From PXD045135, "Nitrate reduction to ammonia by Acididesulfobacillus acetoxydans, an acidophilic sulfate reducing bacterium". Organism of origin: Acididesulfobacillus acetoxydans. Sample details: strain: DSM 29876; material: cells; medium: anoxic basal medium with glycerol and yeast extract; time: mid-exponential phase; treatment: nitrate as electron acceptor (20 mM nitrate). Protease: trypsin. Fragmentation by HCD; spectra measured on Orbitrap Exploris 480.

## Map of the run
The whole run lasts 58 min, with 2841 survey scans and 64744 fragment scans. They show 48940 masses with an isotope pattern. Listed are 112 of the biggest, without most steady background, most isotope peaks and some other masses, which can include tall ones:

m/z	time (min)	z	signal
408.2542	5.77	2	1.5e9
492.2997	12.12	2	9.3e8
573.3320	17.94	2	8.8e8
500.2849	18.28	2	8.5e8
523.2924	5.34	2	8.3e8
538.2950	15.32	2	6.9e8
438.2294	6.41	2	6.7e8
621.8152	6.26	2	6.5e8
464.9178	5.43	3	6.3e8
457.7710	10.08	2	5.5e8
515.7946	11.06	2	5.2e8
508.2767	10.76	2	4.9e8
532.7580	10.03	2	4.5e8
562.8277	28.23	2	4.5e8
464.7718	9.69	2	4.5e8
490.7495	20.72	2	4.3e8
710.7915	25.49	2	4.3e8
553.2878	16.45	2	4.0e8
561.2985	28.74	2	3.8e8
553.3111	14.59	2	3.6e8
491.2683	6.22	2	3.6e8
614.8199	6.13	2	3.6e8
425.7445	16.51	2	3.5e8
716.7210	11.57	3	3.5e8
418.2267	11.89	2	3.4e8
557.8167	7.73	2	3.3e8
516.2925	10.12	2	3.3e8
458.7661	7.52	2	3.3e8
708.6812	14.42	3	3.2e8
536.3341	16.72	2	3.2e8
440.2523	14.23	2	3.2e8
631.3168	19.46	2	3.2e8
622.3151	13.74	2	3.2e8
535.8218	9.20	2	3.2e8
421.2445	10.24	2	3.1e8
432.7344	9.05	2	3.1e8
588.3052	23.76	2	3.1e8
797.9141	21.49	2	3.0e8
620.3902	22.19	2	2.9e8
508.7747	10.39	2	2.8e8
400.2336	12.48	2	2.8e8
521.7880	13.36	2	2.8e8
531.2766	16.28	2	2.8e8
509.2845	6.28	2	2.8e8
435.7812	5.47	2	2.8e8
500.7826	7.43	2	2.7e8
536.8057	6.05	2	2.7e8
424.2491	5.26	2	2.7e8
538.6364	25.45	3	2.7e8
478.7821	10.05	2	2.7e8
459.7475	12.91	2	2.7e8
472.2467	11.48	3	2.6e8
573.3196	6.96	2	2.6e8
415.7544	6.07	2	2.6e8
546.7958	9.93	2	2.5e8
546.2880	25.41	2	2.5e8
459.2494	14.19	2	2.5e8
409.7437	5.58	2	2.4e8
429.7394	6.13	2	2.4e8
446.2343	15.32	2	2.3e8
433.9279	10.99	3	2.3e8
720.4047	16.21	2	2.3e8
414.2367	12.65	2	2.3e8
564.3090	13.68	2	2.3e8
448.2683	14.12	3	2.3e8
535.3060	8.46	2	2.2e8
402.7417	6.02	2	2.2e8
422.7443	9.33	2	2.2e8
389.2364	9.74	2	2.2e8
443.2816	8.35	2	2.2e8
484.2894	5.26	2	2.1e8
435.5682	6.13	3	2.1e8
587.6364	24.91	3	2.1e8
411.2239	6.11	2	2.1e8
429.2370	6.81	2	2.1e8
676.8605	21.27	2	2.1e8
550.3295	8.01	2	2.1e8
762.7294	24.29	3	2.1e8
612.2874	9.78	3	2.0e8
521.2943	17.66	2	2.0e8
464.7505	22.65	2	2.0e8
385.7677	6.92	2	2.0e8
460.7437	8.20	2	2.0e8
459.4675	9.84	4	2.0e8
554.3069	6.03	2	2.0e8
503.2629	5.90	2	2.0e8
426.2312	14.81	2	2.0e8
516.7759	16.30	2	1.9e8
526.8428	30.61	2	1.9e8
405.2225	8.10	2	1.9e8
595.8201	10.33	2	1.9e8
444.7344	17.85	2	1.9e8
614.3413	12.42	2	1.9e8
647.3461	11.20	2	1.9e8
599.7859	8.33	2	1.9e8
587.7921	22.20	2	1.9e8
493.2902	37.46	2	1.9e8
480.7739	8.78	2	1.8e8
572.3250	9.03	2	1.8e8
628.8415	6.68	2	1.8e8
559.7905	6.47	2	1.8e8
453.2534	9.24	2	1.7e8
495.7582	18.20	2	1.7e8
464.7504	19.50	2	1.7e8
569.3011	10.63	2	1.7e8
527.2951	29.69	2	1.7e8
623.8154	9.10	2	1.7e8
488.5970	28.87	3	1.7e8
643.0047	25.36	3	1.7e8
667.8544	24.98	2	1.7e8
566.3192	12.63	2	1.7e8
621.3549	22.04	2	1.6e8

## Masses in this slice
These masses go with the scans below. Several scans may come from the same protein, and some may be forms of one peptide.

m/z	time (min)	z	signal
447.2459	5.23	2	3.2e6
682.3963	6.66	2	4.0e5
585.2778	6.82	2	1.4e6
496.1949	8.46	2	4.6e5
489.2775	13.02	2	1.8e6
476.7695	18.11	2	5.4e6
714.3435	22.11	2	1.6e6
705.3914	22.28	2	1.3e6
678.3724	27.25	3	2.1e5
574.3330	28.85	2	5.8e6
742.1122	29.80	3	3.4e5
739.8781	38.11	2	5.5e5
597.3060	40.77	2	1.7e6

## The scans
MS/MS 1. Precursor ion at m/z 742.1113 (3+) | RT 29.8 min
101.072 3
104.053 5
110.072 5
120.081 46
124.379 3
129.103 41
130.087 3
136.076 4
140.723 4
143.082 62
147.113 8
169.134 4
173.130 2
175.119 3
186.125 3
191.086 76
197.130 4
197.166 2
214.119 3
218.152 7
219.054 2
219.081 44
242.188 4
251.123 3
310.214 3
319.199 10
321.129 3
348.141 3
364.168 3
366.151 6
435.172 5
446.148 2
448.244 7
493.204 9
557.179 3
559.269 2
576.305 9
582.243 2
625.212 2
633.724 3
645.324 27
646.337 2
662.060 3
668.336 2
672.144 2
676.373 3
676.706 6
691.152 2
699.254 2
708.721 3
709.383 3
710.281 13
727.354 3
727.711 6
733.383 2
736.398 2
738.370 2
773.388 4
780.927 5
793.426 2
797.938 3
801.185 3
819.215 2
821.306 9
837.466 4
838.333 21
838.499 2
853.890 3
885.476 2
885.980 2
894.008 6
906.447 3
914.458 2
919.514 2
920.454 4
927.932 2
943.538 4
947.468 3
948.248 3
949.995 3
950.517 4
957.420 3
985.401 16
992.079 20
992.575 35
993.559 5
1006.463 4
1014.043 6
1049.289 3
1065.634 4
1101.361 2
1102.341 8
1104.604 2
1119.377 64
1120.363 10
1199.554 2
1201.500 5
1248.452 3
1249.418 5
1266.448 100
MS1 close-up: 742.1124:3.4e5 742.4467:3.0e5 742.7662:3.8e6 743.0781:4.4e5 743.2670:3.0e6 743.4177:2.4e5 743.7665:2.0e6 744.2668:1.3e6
Top candidate: IKPVLLGLSQRLPGTFVEEK
Reliability: very likely, 90%
Also possible: none close
Protein: Alpha,alpha-trehalose-phosphate synthase [UDP-forming] A (DEACI_1038, A0A8S0Y270)
Peak identities: 101.072 -> Q immonium | 120.081 -> F immonium | 129.103 -> y1-H2O | 130.087 -> y1-NH3 | 147.113 -> y1 | 242.188 -> b2 | 780.927 -> y14++ | 837.466 -> y15++ | 894.008 -> y16++ | 906.447 -> y8 | 943.538 -> y17++ | 992.079 -> y18++ | 992.575 -> y18++ isotope

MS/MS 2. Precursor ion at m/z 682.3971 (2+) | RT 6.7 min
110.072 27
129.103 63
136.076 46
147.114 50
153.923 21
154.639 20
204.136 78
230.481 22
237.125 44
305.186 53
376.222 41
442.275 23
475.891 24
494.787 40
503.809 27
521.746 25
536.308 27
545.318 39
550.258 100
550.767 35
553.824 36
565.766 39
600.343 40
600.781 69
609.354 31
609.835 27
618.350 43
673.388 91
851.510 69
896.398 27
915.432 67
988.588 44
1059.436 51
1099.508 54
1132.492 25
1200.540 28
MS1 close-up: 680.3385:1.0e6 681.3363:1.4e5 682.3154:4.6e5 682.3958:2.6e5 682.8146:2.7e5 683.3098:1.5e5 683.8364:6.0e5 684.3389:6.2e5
Top candidate: RPAQVVSIHTQK
Reliability: very likely, 90%
Also possible: none close
Protein: Cell division protein SepF (sepF, A0A8S0WHR4)
Peak identities: 110.072 -> H immonium | 129.103 -> y1-H2O | 147.114 -> y1 | 376.222 -> y3 | 494.787 -> b9++ | 536.308 -> b10-H2O++ | 545.318 -> b10++ | 600.343 -> b11-H2O++ | 609.354 -> b11++ | 673.388 -> parent-H2O++ | 851.510 -> b8 | 988.588 -> b9

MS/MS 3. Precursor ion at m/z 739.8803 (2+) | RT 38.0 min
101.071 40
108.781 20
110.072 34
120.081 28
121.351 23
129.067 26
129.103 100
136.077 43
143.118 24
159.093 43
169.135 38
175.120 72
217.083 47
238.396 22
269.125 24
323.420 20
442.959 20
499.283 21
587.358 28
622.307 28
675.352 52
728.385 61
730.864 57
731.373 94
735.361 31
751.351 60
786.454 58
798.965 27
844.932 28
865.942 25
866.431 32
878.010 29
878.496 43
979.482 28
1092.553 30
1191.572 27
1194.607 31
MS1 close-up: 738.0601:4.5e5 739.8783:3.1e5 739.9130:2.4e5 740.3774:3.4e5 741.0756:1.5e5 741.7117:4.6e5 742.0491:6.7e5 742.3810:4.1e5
Top candidate: ERTLLDEWFGGR
Reliability: near certain, 99%
Also possible: none close
Protein: Alpha,alpha-trehalose-phosphate synthase [UDP-forming] A (DEACI_1038, A0A8S0Y270)
Peak identities: 120.081 -> F immonium | 159.093 -> W immonium | 175.120 -> y1 | 269.125 -> b2-NH3 | 622.307 -> y5 | 675.352 -> y11++ | 728.385 -> b6 | 730.864 -> parent-H2O++ | 731.373 -> parent-NH3++ | 751.351 -> y6 | 979.482 -> y8 | 1092.553 -> y9

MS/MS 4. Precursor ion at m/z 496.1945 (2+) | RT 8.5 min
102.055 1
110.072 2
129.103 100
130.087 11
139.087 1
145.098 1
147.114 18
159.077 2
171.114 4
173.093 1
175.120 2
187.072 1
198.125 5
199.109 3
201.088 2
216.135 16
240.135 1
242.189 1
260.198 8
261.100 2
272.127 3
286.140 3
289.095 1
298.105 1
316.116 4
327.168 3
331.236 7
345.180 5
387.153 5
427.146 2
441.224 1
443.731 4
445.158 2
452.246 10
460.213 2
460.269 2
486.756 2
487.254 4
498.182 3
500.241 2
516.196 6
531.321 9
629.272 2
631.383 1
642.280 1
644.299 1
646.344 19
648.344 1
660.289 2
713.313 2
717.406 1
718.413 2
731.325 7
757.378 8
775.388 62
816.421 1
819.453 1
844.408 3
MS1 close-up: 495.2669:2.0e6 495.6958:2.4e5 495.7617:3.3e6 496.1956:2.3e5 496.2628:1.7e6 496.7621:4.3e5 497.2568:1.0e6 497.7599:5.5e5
Top candidate: none found

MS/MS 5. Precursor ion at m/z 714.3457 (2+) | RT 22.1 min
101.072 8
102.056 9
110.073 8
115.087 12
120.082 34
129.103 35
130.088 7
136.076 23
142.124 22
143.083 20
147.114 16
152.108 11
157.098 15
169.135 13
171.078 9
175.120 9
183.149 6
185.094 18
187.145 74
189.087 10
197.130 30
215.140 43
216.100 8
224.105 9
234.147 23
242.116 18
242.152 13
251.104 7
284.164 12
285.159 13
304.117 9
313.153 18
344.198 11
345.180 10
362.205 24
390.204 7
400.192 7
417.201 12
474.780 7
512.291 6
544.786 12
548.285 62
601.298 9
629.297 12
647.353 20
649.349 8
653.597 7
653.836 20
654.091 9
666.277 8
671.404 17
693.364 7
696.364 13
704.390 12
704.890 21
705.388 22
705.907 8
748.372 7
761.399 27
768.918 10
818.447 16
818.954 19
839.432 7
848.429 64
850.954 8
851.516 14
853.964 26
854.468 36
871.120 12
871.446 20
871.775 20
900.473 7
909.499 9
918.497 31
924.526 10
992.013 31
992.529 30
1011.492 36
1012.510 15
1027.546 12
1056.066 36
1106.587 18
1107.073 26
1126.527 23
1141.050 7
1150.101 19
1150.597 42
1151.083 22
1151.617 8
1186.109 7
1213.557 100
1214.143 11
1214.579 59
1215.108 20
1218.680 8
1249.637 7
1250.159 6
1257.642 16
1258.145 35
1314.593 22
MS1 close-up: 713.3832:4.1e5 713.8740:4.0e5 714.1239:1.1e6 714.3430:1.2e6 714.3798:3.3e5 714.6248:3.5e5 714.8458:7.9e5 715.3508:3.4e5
Top candidate: LTSDYSNVWQSK
Reliability: near certain, 99%
Also possible: none close
Protein: Alpha,alpha-trehalose-phosphate synthase [UDP-forming] A (DEACI_1038, A0A8S0Y270)
Peak identities: 101.072 -> Q immonium | 129.103 -> y1-H2O | 130.088 -> y1-NH3 | 136.076 -> Y immonium | 147.114 -> y1 | 187.145 -> a2 | 197.130 -> b2-H2O | 215.140 -> b2 | 234.147 -> y2 | 284.164 -> b3-H2O | 304.117 -> TSD internal | 344.198 -> y3-H2O | 345.180 -> y3-NH3 | 362.205 -> y3 | 417.201 -> b4 | 548.285 -> y4 | 647.353 -> y5 | 761.399 -> y6 | 848.429 -> y7 | 1011.492 -> y8 | 1126.527 -> y9 | 1213.557 -> y10 | 1314.593 -> y11

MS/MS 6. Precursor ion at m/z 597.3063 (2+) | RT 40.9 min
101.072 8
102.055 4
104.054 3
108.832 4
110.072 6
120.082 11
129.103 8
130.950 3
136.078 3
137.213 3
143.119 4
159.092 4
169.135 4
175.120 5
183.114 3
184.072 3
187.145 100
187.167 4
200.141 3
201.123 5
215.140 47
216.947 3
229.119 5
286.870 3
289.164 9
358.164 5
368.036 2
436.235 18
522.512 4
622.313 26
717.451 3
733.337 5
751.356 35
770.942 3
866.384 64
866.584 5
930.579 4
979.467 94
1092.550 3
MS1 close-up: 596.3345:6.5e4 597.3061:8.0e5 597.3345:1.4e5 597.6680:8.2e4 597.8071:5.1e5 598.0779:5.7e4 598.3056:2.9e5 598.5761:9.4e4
Relative to scan 3, the neutral mass is about 285.15 Da lighter. Recurring here: that scan's y1, y5, y6, y8 and y9.
Top candidate: TLLDEWFGGR
Reliability: near certain, 99%
Also possible: none close
Protein: Alpha,alpha-trehalose-phosphate synthase [UDP-forming] A (DEACI_1038, A0A8S0Y270)
Peak identities: 102.055 -> E immonium | 120.082 -> F immonium | 159.092 -> W immonium | 175.120 -> y1 | 187.145 -> a2 | 201.123 -> LD-CO internal | 215.140 -> b2 | 229.119 -> LD internal | 289.164 -> y3 | 358.164 -> LDE internal | 436.235 -> y4 | 622.313 -> y5 | 751.356 -> y6 | 866.384 -> y7 | 979.467 -> y8 | 1092.550 -> y9

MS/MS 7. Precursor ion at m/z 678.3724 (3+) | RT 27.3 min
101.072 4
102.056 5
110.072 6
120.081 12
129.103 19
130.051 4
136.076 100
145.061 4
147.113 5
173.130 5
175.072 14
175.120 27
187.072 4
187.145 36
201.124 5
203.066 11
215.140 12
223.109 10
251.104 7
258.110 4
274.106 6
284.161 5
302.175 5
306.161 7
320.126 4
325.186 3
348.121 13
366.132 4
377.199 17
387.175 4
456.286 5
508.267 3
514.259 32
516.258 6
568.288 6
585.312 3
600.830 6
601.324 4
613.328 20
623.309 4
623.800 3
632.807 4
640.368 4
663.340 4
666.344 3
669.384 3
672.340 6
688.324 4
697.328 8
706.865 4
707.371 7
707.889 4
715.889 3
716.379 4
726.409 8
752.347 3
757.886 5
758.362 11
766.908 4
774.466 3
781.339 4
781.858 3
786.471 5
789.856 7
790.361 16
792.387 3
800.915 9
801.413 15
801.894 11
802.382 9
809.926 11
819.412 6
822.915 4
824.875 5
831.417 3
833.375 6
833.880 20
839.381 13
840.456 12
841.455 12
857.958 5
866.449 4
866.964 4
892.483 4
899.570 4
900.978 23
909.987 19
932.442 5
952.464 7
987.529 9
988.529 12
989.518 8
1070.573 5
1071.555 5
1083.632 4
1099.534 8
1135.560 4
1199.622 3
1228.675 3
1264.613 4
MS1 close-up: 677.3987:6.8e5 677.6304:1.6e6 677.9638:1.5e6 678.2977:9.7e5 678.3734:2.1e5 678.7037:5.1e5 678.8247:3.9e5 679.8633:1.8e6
Top candidate: TLSLSTPDFLIERNRDR
Reliability: very likely, 90%
Also possible: none close
Protein: glutamate synthase (NADPH) (DEACI_1341, A0A8S0W2H4)
Peak identities: 102.056 -> E immonium | 120.081 -> F immonium | 175.120 -> y1 | 187.145 -> a2 | 215.140 -> b2 | 284.161 -> b3-H2O | 302.175 -> b3 | 600.830 -> y9-H2O++ | 601.324 -> y9-NH3++ | 706.865 -> y11-H2O++ | 707.371 -> y11-NH3++ | 715.889 -> y11++ | 716.379 -> y5 | 757.886 -> y12-NH3++ | 800.915 -> y13-H2O++ | 801.413 -> y13-NH3++ | 809.926 -> y13++ | 857.958 -> y14-NH3++ | 866.449 -> y14++ | 900.978 -> y15-H2O++ | 909.987 -> y15++
Probably co-isolated: DSYSGEEEM[Oxidation]FNLVHAMR, 3+, precursor 677.63. Ions: 203.066 -> b2 | 306.161 -> y2 | 366.132 -> b3 | 377.199 -> y3 | 514.259 -> y4 | 613.328 -> y5 | 726.409 -> y6 | 840.456 -> y7 | 987.529 -> y8

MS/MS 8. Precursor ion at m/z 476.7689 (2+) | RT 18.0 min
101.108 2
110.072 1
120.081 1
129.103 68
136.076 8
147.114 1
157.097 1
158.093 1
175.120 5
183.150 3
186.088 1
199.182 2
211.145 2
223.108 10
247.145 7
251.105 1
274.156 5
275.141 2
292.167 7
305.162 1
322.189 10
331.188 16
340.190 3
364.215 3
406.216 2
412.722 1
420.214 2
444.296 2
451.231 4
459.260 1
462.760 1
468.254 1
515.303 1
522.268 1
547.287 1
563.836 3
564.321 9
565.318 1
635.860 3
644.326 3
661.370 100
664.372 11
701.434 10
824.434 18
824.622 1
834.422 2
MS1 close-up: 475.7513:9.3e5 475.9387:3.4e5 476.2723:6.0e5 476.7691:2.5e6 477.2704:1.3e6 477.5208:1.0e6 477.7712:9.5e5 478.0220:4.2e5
Top candidate: KYPLEFR
Reliability: near certain, 99%
Also possible: none close
Protein: glutamate synthase (NADPH) (DEACI_1341, A0A8S0W2H4)
Peak identities: 101.108 -> a1 | 120.081 -> F immonium | 136.076 -> Y immonium | 158.093 -> y1-NH3 | 175.120 -> y1 | 183.150 -> PL-CO internal | 211.145 -> PL internal | 274.156 -> b2-H2O | 275.141 -> b2-NH3 | 292.167 -> b2 | 305.162 -> y2-NH3 | 322.189 -> y2 | 331.188 -> y5++ | 340.190 -> PLE internal | 412.722 -> y6++ | 451.231 -> y3 | 468.254 -> parent-NH3++ | 547.287 -> y4-NH3 | 564.321 -> y4 | 661.370 -> y5 | 824.434 -> y6

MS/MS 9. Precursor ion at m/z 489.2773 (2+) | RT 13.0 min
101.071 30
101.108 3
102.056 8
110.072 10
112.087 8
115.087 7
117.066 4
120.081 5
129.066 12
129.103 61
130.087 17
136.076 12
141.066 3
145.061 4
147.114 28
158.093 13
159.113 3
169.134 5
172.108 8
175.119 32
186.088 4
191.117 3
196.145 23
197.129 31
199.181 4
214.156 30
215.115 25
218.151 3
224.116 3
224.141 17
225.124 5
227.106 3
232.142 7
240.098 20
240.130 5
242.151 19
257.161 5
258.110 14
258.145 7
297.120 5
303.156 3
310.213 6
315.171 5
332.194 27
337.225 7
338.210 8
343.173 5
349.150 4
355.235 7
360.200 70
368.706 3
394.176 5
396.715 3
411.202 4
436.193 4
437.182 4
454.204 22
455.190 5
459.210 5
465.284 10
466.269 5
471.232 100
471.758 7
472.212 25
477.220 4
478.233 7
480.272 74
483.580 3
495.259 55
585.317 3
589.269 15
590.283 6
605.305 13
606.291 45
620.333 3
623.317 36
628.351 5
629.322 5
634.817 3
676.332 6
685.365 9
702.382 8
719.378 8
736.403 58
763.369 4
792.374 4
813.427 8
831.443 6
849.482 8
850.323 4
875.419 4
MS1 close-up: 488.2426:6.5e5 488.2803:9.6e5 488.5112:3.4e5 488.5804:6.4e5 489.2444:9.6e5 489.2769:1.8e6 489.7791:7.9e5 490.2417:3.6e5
Top candidate: QLIQYGQK
Reliability: near certain, 99%
Also possible: none close
Protein: Heavy-metal chelation domain protein (DEACI_4112, A0A8S0WAA8)
Peak identities: 101.071 -> a1 | 101.108 -> K immonium | 129.103 -> y1-H2O | 130.087 -> y1-NH3 | 136.076 -> Y immonium | 147.114 -> y1 | 158.093 -> GQ-CO internal | 186.088 -> GQ internal | 214.156 -> a2 | 224.141 -> b2-H2O | 225.124 -> b2-NH3 | 242.151 -> b2 | 257.161 -> y2-H2O | 258.145 -> y2-NH3 | 315.171 -> y3-NH3 | 332.194 -> y3 | 337.225 -> b3-H2O | 338.210 -> b3-NH3 | 349.150 -> QYG internal | 355.235 -> b3 | 368.706 -> y6++ | 465.284 -> b4-H2O | 466.269 -> b4-NH3 | 478.233 -> y4-NH3 | 480.272 -> parent-H2O++ | 495.259 -> y4 | 606.291 -> y5-NH3 | 623.317 -> y5 | 628.351 -> b5-H2O | 685.365 -> b6-H2O | 719.378 -> y6-NH3 | 736.403 -> y6 | 813.427 -> b7-H2O | 831.443 -> b7 | 849.482 -> y7

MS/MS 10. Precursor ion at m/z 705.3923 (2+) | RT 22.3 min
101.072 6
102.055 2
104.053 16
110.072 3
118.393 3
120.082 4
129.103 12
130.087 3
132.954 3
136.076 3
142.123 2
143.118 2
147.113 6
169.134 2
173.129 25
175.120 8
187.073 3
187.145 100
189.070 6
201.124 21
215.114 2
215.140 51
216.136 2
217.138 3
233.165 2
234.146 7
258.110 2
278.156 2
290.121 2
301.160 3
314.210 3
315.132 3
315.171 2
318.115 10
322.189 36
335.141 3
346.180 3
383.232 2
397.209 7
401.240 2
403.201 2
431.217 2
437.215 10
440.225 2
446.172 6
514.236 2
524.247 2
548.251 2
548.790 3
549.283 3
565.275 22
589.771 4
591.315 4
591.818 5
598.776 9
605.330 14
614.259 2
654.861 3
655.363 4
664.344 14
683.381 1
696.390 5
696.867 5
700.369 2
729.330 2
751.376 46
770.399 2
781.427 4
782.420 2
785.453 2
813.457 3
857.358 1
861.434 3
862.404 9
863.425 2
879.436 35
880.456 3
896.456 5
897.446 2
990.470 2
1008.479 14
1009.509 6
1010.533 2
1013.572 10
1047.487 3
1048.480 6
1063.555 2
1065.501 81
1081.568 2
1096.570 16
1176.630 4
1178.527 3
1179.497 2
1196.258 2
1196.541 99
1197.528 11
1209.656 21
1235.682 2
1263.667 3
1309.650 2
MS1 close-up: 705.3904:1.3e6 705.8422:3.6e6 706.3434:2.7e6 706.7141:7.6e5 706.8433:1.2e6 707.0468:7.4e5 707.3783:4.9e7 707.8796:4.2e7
Top candidate: TVLSIDRLDYSK
Reliability: near certain, 99%
Also possible: none close
Protein: Alpha,alpha-trehalose-phosphate synthase [UDP-forming] A (DEACI_1038, A0A8S0Y270)
Peak identities: 129.103 -> y1-H2O | 130.087 -> y1-NH3 | 136.076 -> Y immonium | 147.113 -> y1 | 173.129 -> a2 | 201.124 -> b2 | 216.136 -> y2-H2O | 234.146 -> y2 | 314.210 -> b3 | 383.232 -> b4-H2O | 397.209 -> y3 | 401.240 -> b4 | 548.790 -> y9++ | 605.330 -> y10++ | 654.861 -> y11++ | 655.363 -> y11++ isotope | 696.390 -> parent-H2O++ | 696.867 -> parent-NH3++ | 781.427 -> y6 | 785.453 -> b7 | 879.436 -> y7-NH3 | 896.456 -> y7 | 1013.572 -> b9 | 1096.570 -> y9 | 1176.630 -> b10 | 1209.656 -> y10 | 1263.667 -> b11
Probably co-isolated: TIMGEQSVQDFR, 2+, precursor 705.84. Ions: 175.120 -> y1 | 215.140 -> b2 | 322.189 -> y2 | 346.180 -> b3 | 403.201 -> b4 | 437.215 -> y3 | 565.275 -> y4 | 664.344 -> y5 | 751.376 -> y6 | 1008.479 -> y8 | 1065.501 -> y9 | 1196.541 -> y10

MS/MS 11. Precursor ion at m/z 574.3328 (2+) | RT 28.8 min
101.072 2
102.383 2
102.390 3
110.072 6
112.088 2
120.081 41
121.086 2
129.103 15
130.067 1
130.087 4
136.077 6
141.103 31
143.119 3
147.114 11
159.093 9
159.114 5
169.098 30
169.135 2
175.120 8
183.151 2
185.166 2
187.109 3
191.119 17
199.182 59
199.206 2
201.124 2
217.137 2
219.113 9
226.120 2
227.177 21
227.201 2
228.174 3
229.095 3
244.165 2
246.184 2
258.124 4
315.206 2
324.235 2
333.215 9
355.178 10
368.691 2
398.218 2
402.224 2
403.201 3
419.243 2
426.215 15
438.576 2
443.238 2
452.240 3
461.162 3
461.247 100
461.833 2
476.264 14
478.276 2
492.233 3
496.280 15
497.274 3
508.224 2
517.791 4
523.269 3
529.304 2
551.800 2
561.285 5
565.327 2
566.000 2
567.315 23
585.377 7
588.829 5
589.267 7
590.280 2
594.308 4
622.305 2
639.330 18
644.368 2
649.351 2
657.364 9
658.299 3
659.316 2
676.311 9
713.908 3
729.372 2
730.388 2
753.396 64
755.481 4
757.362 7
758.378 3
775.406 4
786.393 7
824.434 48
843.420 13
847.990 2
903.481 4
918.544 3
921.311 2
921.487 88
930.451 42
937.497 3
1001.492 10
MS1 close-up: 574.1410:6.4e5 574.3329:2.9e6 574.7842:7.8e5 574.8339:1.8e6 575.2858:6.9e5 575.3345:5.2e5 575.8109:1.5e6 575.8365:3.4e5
Top candidate: ILPAWAYSVK
Reliability: near certain, 99%
Also possible: none close
Protein: Alpha,alpha-trehalose-phosphate synthase [UDP-forming] A (DEACI_1038, A0A8S0Y270)
Peak identities: 129.103 -> y1-H2O | 130.087 -> y1-NH3 | 136.077 -> Y immonium | 141.103 -> PA-CO internal | 147.114 -> y1 | 159.093 -> W immonium | 159.114 -> SV-CO internal | 169.098 -> PA internal | 187.109 -> SV internal | 199.182 -> a2 | 227.177 -> b2 | 228.174 -> y2-H2O | 246.184 -> y2 | 258.124 -> AW internal | 315.206 -> y3-H2O | 333.215 -> y3 | 355.178 -> PAW internal | 368.691 -> y6-NH3++ | 426.215 -> PAWA internal | 452.240 -> y8-H2O++ | 461.247 -> y8++ | 496.280 -> y4 | 508.224 -> WAYS internal | 517.791 -> y9++ | 565.327 -> parent-H2O++ | 567.315 -> y5 | 676.311 -> PAWAYS internal | 753.396 -> y6 | 824.434 -> y7 | 903.481 -> y8-H2O | 921.487 -> y8
Probably co-isolated: FASGFYGPFR, 2+, precursor 574.78. Ions: 175.120 -> y1 | 219.113 -> b2 | 419.243 -> y3 | 476.264 -> y4 | 639.330 -> y5 | 786.393 -> y6 | 843.420 -> y7 | 930.451 -> y8 | 1001.492 -> y9

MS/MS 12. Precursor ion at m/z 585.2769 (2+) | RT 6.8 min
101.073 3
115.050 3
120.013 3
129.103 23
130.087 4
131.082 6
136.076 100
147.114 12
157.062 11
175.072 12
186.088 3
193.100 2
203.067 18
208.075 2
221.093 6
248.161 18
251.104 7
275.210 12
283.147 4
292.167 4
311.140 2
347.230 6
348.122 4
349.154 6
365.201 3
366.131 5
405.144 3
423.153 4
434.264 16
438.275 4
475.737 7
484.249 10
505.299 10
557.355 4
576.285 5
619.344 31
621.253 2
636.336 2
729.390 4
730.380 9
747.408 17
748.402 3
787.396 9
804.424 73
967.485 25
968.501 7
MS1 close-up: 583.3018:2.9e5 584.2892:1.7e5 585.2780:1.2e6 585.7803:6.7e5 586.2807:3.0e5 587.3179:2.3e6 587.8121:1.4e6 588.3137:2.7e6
Top candidate: SDYGQNASVTK
Reliability: near certain, 99%
Also possible: none close
Protein: Stage III sporulation protein AG (DEACI_2498, A0A8S0WPS5)
Peak identities: 101.073 -> Q immonium | 129.103 -> y1-H2O | 130.087 -> y1-NH3 | 136.076 -> Y immonium | 147.114 -> y1 | 175.072 -> a2 | 186.088 -> GQ internal | 193.100 -> YG-CO internal | 203.067 -> b2 | 221.093 -> YG internal | 248.161 -> y2 | 347.230 -> y3 | 348.122 -> b3-H2O | 349.154 -> YGQ internal | 365.201 -> y7-H2O++ | 366.131 -> b3 | 405.144 -> b4-H2O | 423.153 -> b4 | 434.264 -> y4 | 475.737 -> y9-NH3++ | 484.249 -> y9++ | 505.299 -> y5 | 619.344 -> y6 | 729.390 -> y7-H2O | 730.380 -> y7-NH3 | 747.408 -> y7 | 787.396 -> y8-NH3 | 804.424 -> y8 | 967.485 -> y9

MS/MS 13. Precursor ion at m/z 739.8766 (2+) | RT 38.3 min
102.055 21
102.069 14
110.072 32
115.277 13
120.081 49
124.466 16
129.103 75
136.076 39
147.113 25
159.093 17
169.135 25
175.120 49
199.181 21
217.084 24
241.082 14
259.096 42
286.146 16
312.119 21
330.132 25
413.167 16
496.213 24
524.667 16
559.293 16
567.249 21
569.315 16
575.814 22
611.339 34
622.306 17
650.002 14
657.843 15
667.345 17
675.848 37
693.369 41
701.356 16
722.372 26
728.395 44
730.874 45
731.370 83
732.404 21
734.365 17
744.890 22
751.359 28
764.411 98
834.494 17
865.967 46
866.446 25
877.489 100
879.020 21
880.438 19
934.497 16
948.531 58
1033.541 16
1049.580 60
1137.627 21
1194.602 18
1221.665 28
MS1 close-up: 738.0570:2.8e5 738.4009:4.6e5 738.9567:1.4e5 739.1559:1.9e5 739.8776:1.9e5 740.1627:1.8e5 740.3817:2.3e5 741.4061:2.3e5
The same precursor as scan 3 and at about the same time. The peaks in common include that scan's b6, y1, y5 and y6.
Top candidate: ERTLLDEWFGGR
Reliability: very likely, 90%
Also possible: none close
Protein: Alpha,alpha-trehalose-phosphate synthase [UDP-forming] A (DEACI_1038, A0A8S0Y270)
Peak identities: 102.055 -> a1 | 120.081 -> F immonium | 159.093 -> W immonium | 175.120 -> y1 | 286.146 -> b2 | 622.306 -> y5 | 728.395 -> b6 | 730.874 -> parent-H2O++ | 731.370 -> parent-NH3++ | 751.359 -> y6

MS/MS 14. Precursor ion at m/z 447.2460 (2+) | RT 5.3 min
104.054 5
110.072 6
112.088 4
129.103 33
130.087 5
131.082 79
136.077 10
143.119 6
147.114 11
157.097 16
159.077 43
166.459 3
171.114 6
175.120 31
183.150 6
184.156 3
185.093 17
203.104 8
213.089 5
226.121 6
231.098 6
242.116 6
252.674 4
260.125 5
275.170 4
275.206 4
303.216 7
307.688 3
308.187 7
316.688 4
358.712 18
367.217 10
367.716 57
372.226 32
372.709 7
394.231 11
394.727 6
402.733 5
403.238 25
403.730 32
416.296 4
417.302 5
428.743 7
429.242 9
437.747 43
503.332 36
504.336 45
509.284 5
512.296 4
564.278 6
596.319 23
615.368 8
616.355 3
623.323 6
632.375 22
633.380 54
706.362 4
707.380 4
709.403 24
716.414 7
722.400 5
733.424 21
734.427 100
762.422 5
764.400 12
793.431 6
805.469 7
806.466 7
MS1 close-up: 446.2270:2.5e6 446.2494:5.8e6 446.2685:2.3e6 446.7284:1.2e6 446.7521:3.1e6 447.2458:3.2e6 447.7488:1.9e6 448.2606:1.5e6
Top candidate: SPISHPQK
Reliability: near certain, 99%
Also possible: none close
Protein: Large ribosomal subunit protein uL30 (rpmD, A0A8S0W6U8)
Peak identities: 110.072 -> H immonium | 129.103 -> y1-H2O | 130.087 -> y1-NH3 | 147.114 -> y1 | 157.097 -> a2 | 185.093 -> b2 | 275.170 -> y2 | 372.226 -> y3 | 394.727 -> y7-H2O++ | 403.730 -> y7++ | 509.284 -> y4 | 596.319 -> y5 | 709.403 -> y6 | 806.466 -> y7

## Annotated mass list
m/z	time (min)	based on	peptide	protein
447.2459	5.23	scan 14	SPISHPQK	rpmD
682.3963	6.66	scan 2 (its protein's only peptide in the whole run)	RPAQVVSIHTQK	sepF (rests on one peptide)
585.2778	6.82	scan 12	SDYGQNASVTK	Stage III sporulation protein AG (A0A8S0WPS5)
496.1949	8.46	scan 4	unassigned	-
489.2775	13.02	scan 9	QLIQYGQK	Heavy-metal chelation domain protein (A0A8S0WAA8)
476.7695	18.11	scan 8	KYPLEFR	glutamate synthase (NADPH) (A0A8S0W2H4)
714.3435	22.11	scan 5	LTSDYSNVWQSK	Alpha,alpha-trehalose-phosphate synthase [UDP-forming] A (A0A8S0Y270)
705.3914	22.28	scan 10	TVLSIDRLDYSK	Alpha,alpha-trehalose-phosphate synthase [UDP-forming] A (A0A8S0Y270)
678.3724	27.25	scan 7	TLSLSTPDFLIERNRDR	glutamate synthase (NADPH) (A0A8S0W2H4)
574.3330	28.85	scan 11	ILPAWAYSVK	Alpha,alpha-trehalose-phosphate synthase [UDP-forming] A (A0A8S0Y270)
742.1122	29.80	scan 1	IKPVLLGLSQRLPGTFVEEK	Alpha,alpha-trehalose-phosphate synthase [UDP-forming] A (A0A8S0Y270)
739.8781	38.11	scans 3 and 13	ERTLLDEWFGGR	Alpha,alpha-trehalose-phosphate synthase [UDP-forming] A (A0A8S0Y270)
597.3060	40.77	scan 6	TLLDEWFGGR	Alpha,alpha-trehalose-phosphate synthase [UDP-forming] A (A0A8S0Y270)

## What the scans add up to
- Scans 1, 3, 5, 6, 10, 11 and 13: 6 peptides of Alpha,alpha-trehalose-phosphate synthase [UDP-forming] A (DEACI_1038, A0A8S0Y270). These scans cover residues 275-286, 561-572, 594-625 and 710-719 of its 765 residues.
- Scans 7 and 8: 2 peptides of glutamate synthase (NADPH) (DEACI_1341, A0A8S0W2H4). These scans cover residues 2-18 and 69-75 of its 500 residues.